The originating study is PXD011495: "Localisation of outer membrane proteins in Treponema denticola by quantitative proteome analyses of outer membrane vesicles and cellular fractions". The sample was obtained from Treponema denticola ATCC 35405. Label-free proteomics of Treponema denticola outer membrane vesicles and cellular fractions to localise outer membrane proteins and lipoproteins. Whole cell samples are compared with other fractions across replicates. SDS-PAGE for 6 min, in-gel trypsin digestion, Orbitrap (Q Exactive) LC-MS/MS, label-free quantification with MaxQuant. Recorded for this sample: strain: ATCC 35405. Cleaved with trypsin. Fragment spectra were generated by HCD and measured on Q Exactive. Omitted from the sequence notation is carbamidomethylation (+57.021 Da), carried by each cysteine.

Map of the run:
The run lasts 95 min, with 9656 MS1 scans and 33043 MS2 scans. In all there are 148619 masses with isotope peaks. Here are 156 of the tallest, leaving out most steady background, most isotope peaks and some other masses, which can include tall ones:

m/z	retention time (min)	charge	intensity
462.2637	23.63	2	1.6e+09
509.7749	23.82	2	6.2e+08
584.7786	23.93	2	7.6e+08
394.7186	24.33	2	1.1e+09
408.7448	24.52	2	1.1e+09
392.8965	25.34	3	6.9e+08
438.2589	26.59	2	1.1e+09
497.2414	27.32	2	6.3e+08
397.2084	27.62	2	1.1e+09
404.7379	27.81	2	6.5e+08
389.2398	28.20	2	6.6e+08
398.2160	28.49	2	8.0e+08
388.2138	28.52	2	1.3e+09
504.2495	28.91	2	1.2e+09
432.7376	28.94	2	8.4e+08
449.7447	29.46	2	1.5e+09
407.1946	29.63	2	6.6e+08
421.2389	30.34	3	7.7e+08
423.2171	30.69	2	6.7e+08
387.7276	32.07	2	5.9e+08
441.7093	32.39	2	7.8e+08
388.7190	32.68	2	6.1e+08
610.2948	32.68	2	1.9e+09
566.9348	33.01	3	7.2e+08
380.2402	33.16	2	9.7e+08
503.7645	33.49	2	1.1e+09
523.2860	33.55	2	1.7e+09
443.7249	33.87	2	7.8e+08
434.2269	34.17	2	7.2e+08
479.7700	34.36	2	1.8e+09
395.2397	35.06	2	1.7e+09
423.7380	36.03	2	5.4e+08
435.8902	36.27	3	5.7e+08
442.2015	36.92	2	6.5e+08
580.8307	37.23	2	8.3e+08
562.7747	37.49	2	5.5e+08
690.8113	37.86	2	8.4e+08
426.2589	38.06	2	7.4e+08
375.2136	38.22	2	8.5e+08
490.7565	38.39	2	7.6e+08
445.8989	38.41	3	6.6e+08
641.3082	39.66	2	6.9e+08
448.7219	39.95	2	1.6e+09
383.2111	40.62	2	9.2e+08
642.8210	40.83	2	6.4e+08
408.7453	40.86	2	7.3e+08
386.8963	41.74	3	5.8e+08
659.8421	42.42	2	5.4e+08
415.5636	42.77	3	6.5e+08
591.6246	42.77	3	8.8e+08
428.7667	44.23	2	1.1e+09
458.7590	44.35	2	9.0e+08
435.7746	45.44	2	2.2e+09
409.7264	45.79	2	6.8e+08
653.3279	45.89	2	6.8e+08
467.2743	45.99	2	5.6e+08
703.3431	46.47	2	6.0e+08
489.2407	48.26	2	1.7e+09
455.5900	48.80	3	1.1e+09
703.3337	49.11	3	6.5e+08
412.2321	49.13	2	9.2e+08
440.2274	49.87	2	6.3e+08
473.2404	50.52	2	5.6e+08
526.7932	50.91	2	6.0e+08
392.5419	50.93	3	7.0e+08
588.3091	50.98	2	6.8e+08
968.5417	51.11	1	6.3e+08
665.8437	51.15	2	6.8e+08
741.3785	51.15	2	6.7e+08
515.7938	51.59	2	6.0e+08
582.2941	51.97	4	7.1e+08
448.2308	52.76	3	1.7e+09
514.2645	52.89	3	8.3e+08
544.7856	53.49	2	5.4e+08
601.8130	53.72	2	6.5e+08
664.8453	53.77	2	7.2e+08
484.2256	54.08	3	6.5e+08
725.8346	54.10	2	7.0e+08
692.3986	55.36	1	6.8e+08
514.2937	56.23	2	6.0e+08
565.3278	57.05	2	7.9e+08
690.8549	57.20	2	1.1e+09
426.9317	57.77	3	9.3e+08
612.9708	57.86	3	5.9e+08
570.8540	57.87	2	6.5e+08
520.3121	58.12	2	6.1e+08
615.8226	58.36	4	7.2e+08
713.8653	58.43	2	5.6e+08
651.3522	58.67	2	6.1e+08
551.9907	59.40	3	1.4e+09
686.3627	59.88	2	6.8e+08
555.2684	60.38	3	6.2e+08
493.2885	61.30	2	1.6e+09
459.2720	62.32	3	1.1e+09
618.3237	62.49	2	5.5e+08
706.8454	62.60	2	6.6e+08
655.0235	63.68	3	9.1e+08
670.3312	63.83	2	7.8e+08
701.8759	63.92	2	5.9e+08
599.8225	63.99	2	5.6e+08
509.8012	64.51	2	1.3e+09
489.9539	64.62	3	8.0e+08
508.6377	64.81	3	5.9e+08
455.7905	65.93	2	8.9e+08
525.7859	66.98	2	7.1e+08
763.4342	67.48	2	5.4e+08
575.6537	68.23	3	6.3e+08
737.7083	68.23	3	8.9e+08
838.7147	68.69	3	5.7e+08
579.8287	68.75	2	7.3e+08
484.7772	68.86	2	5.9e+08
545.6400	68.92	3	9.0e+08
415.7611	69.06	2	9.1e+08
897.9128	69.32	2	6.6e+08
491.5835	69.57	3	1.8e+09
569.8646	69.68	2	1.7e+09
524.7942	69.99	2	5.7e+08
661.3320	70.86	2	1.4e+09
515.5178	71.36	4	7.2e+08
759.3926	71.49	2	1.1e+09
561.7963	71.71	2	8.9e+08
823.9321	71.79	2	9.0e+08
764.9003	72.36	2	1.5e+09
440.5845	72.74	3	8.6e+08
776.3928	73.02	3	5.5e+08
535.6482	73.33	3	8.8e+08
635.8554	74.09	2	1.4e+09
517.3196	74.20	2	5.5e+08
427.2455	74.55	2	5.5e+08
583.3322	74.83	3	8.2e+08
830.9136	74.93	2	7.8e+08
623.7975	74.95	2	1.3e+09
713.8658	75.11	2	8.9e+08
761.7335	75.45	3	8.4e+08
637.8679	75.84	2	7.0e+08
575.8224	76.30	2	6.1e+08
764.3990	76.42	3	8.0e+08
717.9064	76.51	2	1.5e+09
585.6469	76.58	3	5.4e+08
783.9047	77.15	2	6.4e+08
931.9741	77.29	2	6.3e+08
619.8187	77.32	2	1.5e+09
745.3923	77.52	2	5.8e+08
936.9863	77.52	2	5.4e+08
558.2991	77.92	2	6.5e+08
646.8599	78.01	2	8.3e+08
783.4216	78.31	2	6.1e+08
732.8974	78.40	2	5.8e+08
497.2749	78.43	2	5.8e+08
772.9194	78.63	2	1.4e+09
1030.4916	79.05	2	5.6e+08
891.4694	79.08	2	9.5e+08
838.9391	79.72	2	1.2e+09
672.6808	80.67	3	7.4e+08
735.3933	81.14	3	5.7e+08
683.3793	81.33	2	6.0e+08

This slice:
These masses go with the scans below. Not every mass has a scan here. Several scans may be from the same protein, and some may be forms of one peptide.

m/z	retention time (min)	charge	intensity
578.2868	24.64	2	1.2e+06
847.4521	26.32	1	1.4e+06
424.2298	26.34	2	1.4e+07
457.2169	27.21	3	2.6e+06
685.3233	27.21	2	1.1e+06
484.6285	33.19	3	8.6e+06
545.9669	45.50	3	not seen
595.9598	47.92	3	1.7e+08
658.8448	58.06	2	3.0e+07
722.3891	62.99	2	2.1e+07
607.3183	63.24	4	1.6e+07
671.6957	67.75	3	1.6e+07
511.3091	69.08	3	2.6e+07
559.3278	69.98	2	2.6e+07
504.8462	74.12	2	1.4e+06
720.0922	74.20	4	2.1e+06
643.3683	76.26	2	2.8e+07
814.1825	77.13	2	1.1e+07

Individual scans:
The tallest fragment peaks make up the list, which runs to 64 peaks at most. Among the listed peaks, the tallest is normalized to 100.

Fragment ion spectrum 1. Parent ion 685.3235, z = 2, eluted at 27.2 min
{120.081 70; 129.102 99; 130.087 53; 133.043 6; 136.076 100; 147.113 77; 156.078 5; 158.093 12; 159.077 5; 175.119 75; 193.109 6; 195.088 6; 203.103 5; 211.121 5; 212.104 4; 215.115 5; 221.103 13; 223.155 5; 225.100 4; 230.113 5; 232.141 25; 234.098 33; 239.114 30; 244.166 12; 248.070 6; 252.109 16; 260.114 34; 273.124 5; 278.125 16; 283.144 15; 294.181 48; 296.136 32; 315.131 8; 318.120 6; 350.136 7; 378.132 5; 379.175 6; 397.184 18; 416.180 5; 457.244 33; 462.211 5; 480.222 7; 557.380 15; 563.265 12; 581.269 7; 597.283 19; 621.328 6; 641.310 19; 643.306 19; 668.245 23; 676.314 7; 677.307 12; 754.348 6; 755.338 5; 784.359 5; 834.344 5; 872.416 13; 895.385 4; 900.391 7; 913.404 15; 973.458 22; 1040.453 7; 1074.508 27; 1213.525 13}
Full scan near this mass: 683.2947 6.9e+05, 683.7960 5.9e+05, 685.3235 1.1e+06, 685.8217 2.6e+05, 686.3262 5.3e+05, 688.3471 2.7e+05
Match: GTHTTTQGEYFK (prob. 99%)
From: Small ribosomal subunit biogenesis GTPase RsgA (yjeQ, Q73MQ9)
Marked peaks: 147.113 [y(1)], 294.181 [y(2)], 457.244 [y(3)], 643.306 [y(5)], 872.416 [y(7)], 973.458 [y(8)], 1074.508 [y(9)], 159.077 [b(2)], 296.136 [b(3)], 397.184 [b(4)], 784.359 [b(8)], 913.404 [b(9)], 129.102 [y(1)-H2O], 130.087 [y(1)-NH3], 754.348 [y(6)-NH3], 597.283 [y(10)-H2O 2+], 278.125 [b(3)-H2O], 379.175 [b(4)-H2O], 480.222 [b(5)-H2O], 581.269 [b(6)-H2O], 895.385 [b(9)-H2O], 676.314 [prec-H2O 2+], 203.103 [int. TT], 211.121 [int. TH-CO], 212.104 [int. TQ-H2O], 221.103 [int. TH-H2O], 230.113 [int. TQ], 239.114 [int. TH], 315.131 [int. QGE], 350.136 [int. GEY], 416.180 [int. TQGE], 120.081 [imm(F)], 136.076 [imm(Y)]

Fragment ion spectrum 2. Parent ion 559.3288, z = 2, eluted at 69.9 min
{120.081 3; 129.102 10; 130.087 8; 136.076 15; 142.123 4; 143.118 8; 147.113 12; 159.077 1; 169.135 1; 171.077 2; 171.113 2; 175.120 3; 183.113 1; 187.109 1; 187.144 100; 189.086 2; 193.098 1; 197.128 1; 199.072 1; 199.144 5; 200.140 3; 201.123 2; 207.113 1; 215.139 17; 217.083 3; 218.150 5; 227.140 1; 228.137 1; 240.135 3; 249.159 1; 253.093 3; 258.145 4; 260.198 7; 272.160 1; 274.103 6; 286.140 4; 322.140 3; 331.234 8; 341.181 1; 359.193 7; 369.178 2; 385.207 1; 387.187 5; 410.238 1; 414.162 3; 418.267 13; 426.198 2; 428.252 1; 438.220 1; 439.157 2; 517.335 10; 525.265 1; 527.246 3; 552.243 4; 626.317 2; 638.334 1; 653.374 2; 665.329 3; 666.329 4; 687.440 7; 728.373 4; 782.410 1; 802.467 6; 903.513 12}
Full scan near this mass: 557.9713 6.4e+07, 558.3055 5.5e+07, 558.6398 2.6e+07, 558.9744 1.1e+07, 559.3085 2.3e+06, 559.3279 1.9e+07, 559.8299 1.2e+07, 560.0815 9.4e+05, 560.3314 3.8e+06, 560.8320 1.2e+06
Match: TLTDGIVSALK (prob. 99%)
From: Trypsin domain/PDZ domain protein (htrA-1, Q73L99)
Marked peaks: 147.113 [y(1)], 260.198 [y(2)], 331.234 [y(3)], 418.267 [y(4)], 517.335 [y(5)], 687.440 [y(7)], 802.467 [y(8)], 903.513 [y(9)], 215.139 [b(2)], 129.102 [y(1)-H2O], 130.087 [y(1)-NH3], 197.128 [b(2)-H2O], 187.144 [a(2)], 143.118 [int. GI-CO], 159.077 [int. SA], 171.113 [int. GI], 187.109 [int. VS], 189.086 [int. TD-CO], 199.072 [int. TD-H2O], 217.083 [int. TD], 240.135 [int. VSA-H2O], 258.145 [int. VSA], 272.160 [int. SAL], 274.103 [int. TDG], 286.140 [int. DGI], 385.207 [int. DGIV], 387.187 [int. LTDG]

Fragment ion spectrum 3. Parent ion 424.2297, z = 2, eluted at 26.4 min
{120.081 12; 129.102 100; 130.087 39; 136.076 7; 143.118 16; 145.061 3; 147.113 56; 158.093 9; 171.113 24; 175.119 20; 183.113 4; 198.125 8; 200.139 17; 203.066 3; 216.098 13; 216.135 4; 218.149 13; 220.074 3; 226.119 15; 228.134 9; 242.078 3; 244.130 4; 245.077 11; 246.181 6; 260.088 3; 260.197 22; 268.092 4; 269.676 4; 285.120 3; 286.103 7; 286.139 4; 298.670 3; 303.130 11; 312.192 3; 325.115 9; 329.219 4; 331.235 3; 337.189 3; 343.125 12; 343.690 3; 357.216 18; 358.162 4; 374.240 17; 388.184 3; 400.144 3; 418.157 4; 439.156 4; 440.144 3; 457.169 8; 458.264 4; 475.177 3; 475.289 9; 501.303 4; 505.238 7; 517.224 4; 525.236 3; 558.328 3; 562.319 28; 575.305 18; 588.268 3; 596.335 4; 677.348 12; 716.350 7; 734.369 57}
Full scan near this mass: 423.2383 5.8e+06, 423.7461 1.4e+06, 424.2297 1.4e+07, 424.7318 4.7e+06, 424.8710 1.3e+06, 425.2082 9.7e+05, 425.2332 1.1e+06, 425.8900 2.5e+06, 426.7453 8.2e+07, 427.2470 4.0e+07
Match: LGDSTNLK (prob. 99%)
From: Trypsin domain/PDZ domain protein (htrA-1, Q73L99)
Marked peaks: 147.113 [y(1)], 260.197 [y(2)], 374.240 [y(3)], 475.289 [y(4)], 562.319 [y(5)], 677.348 [y(6)], 734.369 [y(7)], 171.113 [b(2)], 286.139 [b(3)], 588.268 [b(6)], 129.102 [y(1)-H2O], 130.087 [y(1)-NH3], 357.216 [y(3)-NH3], 458.264 [y(4)-NH3], 143.118 [a(2)], 200.139 [int. NL-CO], 203.066 [int. DS], 216.098 [int. TN], 228.134 [int. NL], 242.078 [int. GDS-H2O], 260.088 [int. GDS], 285.120 [int. STN-H2O], 303.130 [int. STN], 418.157 [int. DSTN]

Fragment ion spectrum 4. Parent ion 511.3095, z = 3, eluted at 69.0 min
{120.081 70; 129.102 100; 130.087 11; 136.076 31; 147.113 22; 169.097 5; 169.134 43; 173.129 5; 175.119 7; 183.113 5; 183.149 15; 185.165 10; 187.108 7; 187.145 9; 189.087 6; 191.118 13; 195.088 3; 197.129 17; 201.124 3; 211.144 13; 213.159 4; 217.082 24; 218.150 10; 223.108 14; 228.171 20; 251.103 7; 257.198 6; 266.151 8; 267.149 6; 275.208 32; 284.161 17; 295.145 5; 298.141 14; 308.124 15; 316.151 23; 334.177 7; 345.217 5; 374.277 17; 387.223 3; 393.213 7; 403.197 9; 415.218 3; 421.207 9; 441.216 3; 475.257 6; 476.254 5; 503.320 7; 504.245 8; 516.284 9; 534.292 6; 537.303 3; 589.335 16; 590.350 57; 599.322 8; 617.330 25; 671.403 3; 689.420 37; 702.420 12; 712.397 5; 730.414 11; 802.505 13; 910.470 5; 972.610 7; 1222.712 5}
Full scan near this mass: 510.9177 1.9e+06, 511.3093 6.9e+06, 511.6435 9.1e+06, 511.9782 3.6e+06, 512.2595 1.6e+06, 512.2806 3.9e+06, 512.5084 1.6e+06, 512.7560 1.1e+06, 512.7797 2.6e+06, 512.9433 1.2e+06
Match: LPVSYGLLVSEVKK (prob. 99%)
From: Trypsin domain/PDZ domain protein (htrA-1, Q73L99)
Marked peaks: 147.113 [y(1)], 275.208 [y(2)], 374.277 [y(3)], 503.320 [y(4)], 590.350 [y(5)], 689.420 [y(6)], 345.217 [y(6) 2+], 802.505 [y(7)], 972.610 [y(9)], 1222.712 [y(11)], 211.144 [b(2)], 617.330 [b(6)], 730.414 [b(7)], 129.102 [y(1)-H2O], 130.087 [y(1)-NH3], 257.198 [y(2)-H2O], 671.403 [y(6)-H2O], 599.322 [b(6)-H2O], 183.149 [a(2)], 589.335 [a(6)], 702.420 [a(7)], 266.151 [int. PVS-H2O], 284.161 [int. PVS], 298.141 [int. VSE-H2O], 308.124 [int. SYG], 316.151 [int. VSE], 334.177 [int. YGL], 415.218 [int. VSEV], 421.207 [int. SYGL], 504.245 [int. PVSYG], 136.076 [imm(Y)]

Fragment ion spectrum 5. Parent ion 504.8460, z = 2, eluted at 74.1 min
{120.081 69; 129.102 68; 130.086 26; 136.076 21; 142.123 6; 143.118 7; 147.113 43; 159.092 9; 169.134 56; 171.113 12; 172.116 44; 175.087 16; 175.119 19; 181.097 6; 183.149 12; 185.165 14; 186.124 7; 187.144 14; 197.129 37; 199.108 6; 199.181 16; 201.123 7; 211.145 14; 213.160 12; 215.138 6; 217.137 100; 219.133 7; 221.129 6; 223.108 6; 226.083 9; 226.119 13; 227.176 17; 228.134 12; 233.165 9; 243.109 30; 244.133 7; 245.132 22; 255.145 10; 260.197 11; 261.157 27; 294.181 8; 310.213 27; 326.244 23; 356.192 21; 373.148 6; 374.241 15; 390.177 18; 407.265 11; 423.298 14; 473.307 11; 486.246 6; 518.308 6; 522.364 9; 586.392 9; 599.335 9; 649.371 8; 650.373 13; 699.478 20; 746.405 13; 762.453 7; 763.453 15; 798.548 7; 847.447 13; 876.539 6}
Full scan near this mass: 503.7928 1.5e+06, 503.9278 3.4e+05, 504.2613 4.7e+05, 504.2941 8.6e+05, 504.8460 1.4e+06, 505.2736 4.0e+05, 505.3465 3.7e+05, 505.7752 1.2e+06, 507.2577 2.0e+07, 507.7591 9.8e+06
Match: IPVLIVINK (prob. 99%)
From: Small ribosomal subunit biogenesis GTPase RsgA (yjeQ, Q73MQ9)
Marked peaks: 147.113 [y(1)], 261.157 [y(2)], 374.241 [y(3)], 473.307 [y(4)], 586.392 [y(5)], 699.478 [y(6)], 798.548 [y(7)], 211.145 [b(2)], 310.213 [b(3)], 423.298 [b(4)], 129.102 [y(1)-H2O], 130.086 [y(1)-NH3], 183.149 [a(2)], 326.244 [int. VLI], 522.364 [int. PVLIV]

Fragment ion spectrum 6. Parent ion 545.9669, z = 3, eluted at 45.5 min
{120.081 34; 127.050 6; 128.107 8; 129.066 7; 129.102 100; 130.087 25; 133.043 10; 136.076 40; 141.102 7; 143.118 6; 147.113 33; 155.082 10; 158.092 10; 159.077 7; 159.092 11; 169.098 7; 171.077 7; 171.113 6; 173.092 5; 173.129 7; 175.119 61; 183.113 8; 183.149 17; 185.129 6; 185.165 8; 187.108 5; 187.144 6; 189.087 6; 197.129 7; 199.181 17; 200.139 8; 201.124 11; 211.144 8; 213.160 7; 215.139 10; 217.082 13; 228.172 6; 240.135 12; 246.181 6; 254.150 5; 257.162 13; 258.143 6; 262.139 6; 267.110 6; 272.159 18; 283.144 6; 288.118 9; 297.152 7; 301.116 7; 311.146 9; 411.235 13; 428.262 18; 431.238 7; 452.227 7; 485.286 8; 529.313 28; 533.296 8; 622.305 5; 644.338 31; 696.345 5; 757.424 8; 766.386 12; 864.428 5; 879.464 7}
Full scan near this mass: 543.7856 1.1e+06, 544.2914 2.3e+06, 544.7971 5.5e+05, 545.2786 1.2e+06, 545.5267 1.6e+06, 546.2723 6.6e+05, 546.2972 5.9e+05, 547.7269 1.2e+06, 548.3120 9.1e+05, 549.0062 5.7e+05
Match: GKEHSINIIDTPGVR (prob. 99%)
From: Small ribosomal subunit biogenesis GTPase RsgA (yjeQ, Q73MQ9)
Marked peaks: 175.119 [y(1)], 428.262 [y(4)], 529.313 [y(5)], 644.338 [y(6)], 757.424 [y(7)], 452.227 [b(4)], 766.386 [b(7)], 879.464 [b(8)], 158.092 [y(1)-NH3], 257.162 [y(2)-NH3], 411.235 [y(4)-NH3], 169.098 [b(2)-NH3], 431.238 [b(8)-H2O 2+], 254.150 [int. PGV]

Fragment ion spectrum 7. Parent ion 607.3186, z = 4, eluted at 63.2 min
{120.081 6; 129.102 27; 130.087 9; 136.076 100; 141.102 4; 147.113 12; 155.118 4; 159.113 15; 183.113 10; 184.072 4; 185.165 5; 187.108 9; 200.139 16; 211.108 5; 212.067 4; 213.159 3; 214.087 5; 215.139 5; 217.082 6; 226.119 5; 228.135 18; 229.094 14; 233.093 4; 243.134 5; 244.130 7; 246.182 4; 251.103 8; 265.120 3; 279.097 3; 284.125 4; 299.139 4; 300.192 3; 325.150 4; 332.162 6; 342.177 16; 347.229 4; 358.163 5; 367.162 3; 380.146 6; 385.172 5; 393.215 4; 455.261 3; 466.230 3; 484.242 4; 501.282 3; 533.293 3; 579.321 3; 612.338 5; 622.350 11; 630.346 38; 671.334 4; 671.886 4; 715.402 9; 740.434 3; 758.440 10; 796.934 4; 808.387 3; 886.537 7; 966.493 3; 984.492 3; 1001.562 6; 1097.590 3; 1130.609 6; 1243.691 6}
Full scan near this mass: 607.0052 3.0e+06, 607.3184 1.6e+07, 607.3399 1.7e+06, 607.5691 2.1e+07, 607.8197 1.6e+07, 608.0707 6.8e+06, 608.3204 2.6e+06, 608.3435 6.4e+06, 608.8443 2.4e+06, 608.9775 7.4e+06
Match: INNITDYYSVLEDKKPGETVK (prob. 99%)
From: Trypsin domain/PDZ domain protein (htrA-1, Q73L99)
Marked peaks: 147.113 [y(1)], 246.182 [y(2)], 347.229 [y(3)], 533.293 [y(5)], 630.346 [y(6)], 758.440 [y(7)], 886.537 [y(8)], 1001.562 [y(9)], 501.282 [y(9) 2+], 1130.609 [y(10)], 1243.691 [y(11)], 622.350 [y(11) 2+], 671.886 [y(12) 2+], 715.402 [y(13) 2+], 796.934 [y(14) 2+], 228.135 [b(2)], 342.177 [b(3)], 455.261 [b(4)], 671.334 [b(6)], 129.102 [y(1)-H2O], 130.087 [y(1)-NH3], 612.338 [y(6)-H2O], 740.434 [y(7)-H2O], 211.108 [b(2)-NH3], 325.150 [b(3)-NH3], 200.139 [a(2)], 159.113 [int. SV-CO], 185.165 [int. VL-CO], 187.108 [int. SV], 213.159 [int. VL], 215.139 [int. IT], 217.082 [int. TD], 229.094 [int. NN], 233.093 [int. YS-H2O], 243.134 [int. LE], 244.130 [int. DK], 251.103 [int. YS], 279.097 [int. DY], 284.125 [int. PGE], 300.192 [int. SVL], 358.163 [int. LED], 380.146 [int. TDY], 385.172 [int. PGET], 484.242 [int. PGETV], 136.076 [imm(Y)]

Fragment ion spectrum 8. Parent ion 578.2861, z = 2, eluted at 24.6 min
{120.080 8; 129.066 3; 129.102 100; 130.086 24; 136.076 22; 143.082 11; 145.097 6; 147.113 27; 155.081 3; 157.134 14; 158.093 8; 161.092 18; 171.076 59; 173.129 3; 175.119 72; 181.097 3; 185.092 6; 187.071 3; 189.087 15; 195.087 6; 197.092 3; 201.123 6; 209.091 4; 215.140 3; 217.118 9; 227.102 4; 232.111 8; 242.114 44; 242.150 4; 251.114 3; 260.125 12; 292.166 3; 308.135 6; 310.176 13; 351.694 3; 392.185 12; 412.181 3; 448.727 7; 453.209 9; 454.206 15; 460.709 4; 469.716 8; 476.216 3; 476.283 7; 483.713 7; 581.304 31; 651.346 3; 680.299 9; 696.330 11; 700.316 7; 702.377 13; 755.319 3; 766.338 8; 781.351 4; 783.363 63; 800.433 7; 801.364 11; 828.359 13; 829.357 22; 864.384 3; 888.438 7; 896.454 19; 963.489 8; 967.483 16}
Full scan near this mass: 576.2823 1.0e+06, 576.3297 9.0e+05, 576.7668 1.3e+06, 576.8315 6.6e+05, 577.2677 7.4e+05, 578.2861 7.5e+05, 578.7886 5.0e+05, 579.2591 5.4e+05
Match: TSAISDKYDR (prob. 99%)
From: Small ribosomal subunit biogenesis GTPase RsgA (yjeQ, Q73MQ9)
Marked peaks: 175.119 [y(1)], 453.209 [y(3)], 581.304 [y(4)], 696.330 [y(5)], 783.363 [y(6)], 392.185 [y(6) 2+], 896.454 [y(7)], 448.727 [y(7) 2+], 967.483 [y(8)], 189.087 [b(2)], 260.125 [b(3)], 158.093 [y(1)-NH3], 766.338 [y(6)-NH3], 171.076 [b(2)-H2O], 242.114 [b(3)-H2O], 161.092 [a(2)], 173.129 [int. IS-CO], 201.123 [int. IS], 292.166 [int. KY], 136.076 [imm(Y)]

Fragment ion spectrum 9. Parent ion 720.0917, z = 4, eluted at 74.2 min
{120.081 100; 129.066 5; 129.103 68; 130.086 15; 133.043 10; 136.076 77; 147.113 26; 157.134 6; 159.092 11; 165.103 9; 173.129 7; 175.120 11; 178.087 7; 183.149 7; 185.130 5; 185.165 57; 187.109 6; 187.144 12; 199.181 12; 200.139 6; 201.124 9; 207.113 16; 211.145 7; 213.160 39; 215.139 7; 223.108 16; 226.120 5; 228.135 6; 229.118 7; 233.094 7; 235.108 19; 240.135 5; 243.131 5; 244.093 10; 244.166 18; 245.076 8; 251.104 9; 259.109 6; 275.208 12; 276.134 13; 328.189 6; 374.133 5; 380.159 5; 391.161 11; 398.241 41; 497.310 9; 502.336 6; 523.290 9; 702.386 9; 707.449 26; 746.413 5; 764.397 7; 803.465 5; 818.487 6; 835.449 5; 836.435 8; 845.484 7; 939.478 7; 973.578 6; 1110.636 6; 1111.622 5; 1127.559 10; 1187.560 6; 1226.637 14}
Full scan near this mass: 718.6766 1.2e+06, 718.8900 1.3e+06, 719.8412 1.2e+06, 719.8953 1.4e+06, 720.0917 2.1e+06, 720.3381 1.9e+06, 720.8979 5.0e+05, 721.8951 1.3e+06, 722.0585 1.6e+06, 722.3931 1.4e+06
Match: no reliable match

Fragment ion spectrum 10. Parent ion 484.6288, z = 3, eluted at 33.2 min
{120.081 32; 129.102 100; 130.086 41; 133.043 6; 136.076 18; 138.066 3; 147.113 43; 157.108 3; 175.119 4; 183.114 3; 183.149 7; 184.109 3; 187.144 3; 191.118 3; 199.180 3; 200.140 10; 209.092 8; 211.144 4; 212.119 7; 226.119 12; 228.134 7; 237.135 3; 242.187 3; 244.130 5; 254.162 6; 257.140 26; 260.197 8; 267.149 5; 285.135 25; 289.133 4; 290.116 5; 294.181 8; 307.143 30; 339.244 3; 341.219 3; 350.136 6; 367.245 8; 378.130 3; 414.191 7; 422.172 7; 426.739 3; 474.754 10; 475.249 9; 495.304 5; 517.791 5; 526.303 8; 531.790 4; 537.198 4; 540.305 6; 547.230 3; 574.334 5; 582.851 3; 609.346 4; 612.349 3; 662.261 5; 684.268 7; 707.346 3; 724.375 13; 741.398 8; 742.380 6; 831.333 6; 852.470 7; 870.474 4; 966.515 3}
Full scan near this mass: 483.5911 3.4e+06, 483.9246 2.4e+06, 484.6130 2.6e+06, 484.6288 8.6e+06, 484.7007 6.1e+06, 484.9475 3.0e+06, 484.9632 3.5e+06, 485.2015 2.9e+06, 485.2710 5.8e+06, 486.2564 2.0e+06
Match: RPIQNDKNIIIK (prob. 99%)
From: Trypsin domain/PDZ domain protein (htrA-1, Q73L99)
Marked peaks: 147.113 [y(1)], 260.197 [y(2)], 187.144 [y(3) 2+], 254.162 [b(2)], 367.245 [b(3)], 495.304 [b(4)], 609.346 [b(5)], 724.375 [b(6)], 852.470 [b(7)], 426.739 [b(7) 2+], 966.515 [b(8)], 540.305 [b(9) 2+], 129.102 [y(1)-H2O], 130.086 [y(1)-NH3], 242.187 [y(2)-H2O], 237.135 [b(2)-NH3], 175.119 [b(3)-H2O 2+], 707.346 [b(6)-NH3], 474.754 [b(8)-H2O 2+], 475.249 [b(8)-NH3 2+], 531.790 [b(9)-NH3 2+], 341.219 [int. NII]
Apparently also in the isolation window: HFFDDCK, 2+, precursor 484.70. Ions: 285.135 [b(2)], 307.143 [y(2)], 422.172 [y(3)], 537.198 [y(4)], 547.230 [b(4)], 662.261 [b(5)], 684.268 [y(5)], 831.333 [y(6)]

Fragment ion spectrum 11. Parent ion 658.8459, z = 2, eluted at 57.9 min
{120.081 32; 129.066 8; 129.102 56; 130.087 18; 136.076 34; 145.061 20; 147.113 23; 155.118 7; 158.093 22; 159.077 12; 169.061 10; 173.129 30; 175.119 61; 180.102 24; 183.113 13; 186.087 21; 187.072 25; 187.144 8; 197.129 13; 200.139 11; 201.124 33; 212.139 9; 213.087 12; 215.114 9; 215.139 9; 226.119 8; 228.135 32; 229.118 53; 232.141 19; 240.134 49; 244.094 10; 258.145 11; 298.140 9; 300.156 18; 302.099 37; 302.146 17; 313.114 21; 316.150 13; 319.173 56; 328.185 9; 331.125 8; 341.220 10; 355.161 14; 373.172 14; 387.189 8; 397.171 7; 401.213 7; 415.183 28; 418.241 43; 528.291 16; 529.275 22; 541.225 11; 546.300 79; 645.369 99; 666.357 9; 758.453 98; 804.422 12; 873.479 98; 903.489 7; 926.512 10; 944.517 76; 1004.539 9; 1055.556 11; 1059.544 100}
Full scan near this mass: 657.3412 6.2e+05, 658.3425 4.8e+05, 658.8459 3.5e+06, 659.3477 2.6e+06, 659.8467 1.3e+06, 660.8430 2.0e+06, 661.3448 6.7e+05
Match: GSIDADLVQVSGR (prob. 99%)
From: Trypsin domain/PDZ domain protein (htrA-1, Q73L99)
Marked peaks: 175.119 [y(1)], 232.141 [y(2)], 319.173 [y(3)], 418.241 [y(4)], 546.300 [y(5)], 645.369 [y(6)], 758.453 [y(7)], 873.479 [y(8)], 944.517 [y(9)], 1059.544 [y(10)], 145.061 [b(2)], 258.145 [b(3)], 373.172 [b(4)], 158.093 [y(1)-NH3], 215.114 [y(2)-NH3], 302.146 [y(3)-NH3], 401.213 [y(4)-NH3], 528.291 [y(5)-H2O], 529.275 [y(5)-NH3], 926.512 [y(9)-H2O], 240.134 [b(3)-H2O], 355.161 [b(4)-H2O], 541.225 [b(6)-H2O], 159.077 [int. DA-CO], 173.129 [int. SI-CO], 183.113 [int. SI-H2O], 187.072 [int. DA], 200.139 [int. VQ-CO], 201.124 [int. SI], 228.135 [int. VQ], 229.118 [int. ID], 298.140 [int. SID-H2O], 300.156 [int. IDA], 302.099 [int. DAD], 316.150 [int. SID], 328.185 [int. DLV], 341.220 [int. LVQ], 387.189 [int. SIDA], 415.183 [int. IDAD]

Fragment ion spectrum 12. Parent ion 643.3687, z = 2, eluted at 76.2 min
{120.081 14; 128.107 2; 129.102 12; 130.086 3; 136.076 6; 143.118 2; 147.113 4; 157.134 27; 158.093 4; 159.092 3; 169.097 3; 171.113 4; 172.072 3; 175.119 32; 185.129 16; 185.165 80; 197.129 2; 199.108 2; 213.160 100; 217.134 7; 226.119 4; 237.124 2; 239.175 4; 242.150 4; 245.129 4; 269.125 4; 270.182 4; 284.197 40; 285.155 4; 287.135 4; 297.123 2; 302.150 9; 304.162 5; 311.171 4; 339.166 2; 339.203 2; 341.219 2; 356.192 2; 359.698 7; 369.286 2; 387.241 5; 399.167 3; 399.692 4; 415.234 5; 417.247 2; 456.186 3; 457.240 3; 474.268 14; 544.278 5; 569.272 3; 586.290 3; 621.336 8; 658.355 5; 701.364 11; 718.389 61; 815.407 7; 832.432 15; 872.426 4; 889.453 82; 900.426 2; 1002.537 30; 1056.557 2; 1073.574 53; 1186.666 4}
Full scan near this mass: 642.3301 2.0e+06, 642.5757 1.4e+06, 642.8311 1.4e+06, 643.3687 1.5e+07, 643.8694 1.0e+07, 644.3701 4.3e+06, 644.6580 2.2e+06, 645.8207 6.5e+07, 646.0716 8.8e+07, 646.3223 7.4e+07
Match: VLAIGNPFGLER (prob. 99%)
From: Trypsin domain/PDZ domain protein (htrA-1, Q73L99)
Marked peaks: 175.119 [y(1)], 304.162 [y(2)], 417.247 [y(3)], 474.268 [y(4)], 621.336 [y(5)], 718.389 [y(6)], 359.698 [y(6) 2+], 832.432 [y(7)], 889.453 [y(8)], 1002.537 [y(9)], 1073.574 [y(10)], 1186.666 [y(11)], 213.160 [b(2)], 284.197 [b(3)], 158.093 [y(1)-NH3], 287.135 [y(2)-NH3], 457.240 [y(4)-NH3], 701.364 [y(6)-NH3], 815.407 [y(7)-NH3], 872.426 [y(8)-NH3], 1056.557 [y(10)-NH3], 185.165 [a(2)], 143.118 [int. IG-CO], 157.134 [int. LA-CO], 171.113 [int. IG], 172.072 [int. GN], 185.129 [int. LA], 217.134 [int. PF-CO], 242.150 [int. AIG], 245.129 [int. PF], 269.125 [int. GNP], 285.155 [int. IGN], 302.150 [int. PFG], 356.192 [int. AIGN], 415.234 [int. PFGL], 544.278 [int. PFGLE], 120.081 [imm(F)]

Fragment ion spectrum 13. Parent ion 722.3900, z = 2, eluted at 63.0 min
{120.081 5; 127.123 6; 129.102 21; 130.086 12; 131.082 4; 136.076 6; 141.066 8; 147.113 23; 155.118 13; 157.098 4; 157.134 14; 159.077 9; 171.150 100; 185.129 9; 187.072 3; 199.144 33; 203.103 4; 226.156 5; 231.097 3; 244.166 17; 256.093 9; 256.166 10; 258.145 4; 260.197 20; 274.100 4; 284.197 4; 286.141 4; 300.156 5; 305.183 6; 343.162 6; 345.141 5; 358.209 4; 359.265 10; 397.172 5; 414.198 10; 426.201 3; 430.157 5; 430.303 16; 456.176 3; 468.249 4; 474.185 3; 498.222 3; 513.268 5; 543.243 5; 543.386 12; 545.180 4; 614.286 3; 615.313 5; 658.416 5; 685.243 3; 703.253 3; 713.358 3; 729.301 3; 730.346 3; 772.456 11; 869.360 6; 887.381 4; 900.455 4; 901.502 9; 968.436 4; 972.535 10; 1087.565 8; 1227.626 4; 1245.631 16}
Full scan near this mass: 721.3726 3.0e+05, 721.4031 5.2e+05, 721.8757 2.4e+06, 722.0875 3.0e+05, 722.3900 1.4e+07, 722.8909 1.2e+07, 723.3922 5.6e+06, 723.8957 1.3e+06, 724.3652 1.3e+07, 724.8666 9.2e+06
Match: VVGTDAENDLAVLK (prob. 99%)
From: Trypsin domain/PDZ domain protein (htrA-1, Q73L99)
Marked peaks: 147.113 [y(1)], 260.197 [y(2)], 359.265 [y(3)], 430.303 [y(4)], 543.386 [y(5)], 658.416 [y(6)], 772.456 [y(7)], 901.502 [y(8)], 972.535 [y(9)], 1087.565 [y(10)], 1245.631 [y(12)], 199.144 [b(2)], 256.166 [b(3)], 129.102 [y(1)-H2O], 130.086 [y(1)-NH3], 1227.626 [y(12)-H2O], 171.150 [a(2)], 131.082 [int. GT-CO], 141.066 [int. GT-H2O], 157.098 [int. VG], 159.077 [int. GT], 187.072 [int. DA], 258.145 [int. VGT], 284.197 [int. LAV], 300.156 [int. DLA], 343.162 [int. NDL], 345.141 [int. GTDA], 414.198 [int. NDLA], 430.157 [int. DAEN]
Apparently also in the isolation window: ALTEQGLDFYSAK, 2+, precursor 721.86. Ions: 185.129 [b(2)], 305.183 [y(3)], 468.249 [y(4)], 615.313 [y(5)], 730.346 [y(6)]

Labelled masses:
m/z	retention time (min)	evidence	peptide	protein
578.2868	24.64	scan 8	TSAISDKYDR	yjeQ
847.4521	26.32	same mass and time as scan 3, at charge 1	LGDSTNLK	htrA-1
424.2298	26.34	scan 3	LGDSTNLK	htrA-1
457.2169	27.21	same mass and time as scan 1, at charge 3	GTHTTTQGEYFK	yjeQ
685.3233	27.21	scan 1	GTHTTTQGEYFK	yjeQ
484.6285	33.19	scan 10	RPIQNDKNIIIK	htrA-1
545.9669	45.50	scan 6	GKEHSINIIDTPGVR	yjeQ
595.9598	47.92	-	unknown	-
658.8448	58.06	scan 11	GSIDADLVQVSGR	htrA-1
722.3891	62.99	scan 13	VVGTDAENDLAVLK	htrA-1
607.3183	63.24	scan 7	INNITDYYSVLEDKKPGETVK	htrA-1
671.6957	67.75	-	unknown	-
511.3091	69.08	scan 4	LPVSYGLLVSEVKK	htrA-1
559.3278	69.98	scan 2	TLTDGIVSALK	htrA-1
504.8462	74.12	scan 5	IPVLIVINK	yjeQ
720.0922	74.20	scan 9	unknown	-
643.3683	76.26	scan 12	VLAIGNPFGLER	htrA-1
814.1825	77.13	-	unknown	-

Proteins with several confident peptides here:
- Scans 1, 5, 6 and 8: 4 peptides of Small ribosomal subunit biogenesis GTPase RsgA (yjeQ, Q73MQ9). These scans cover residues 120-128, 199-220 and 228-242 of its 315 residues.
- Scans 2, 3, 4, 7, 10, 11, 12 and 13: 8 peptides of Trypsin domain/PDZ domain protein (htrA-1, Q73L99). These scans cover residues 171-184, 198-205, 210-244, 311-323, 330-343 and 385-405 of its 425 residues.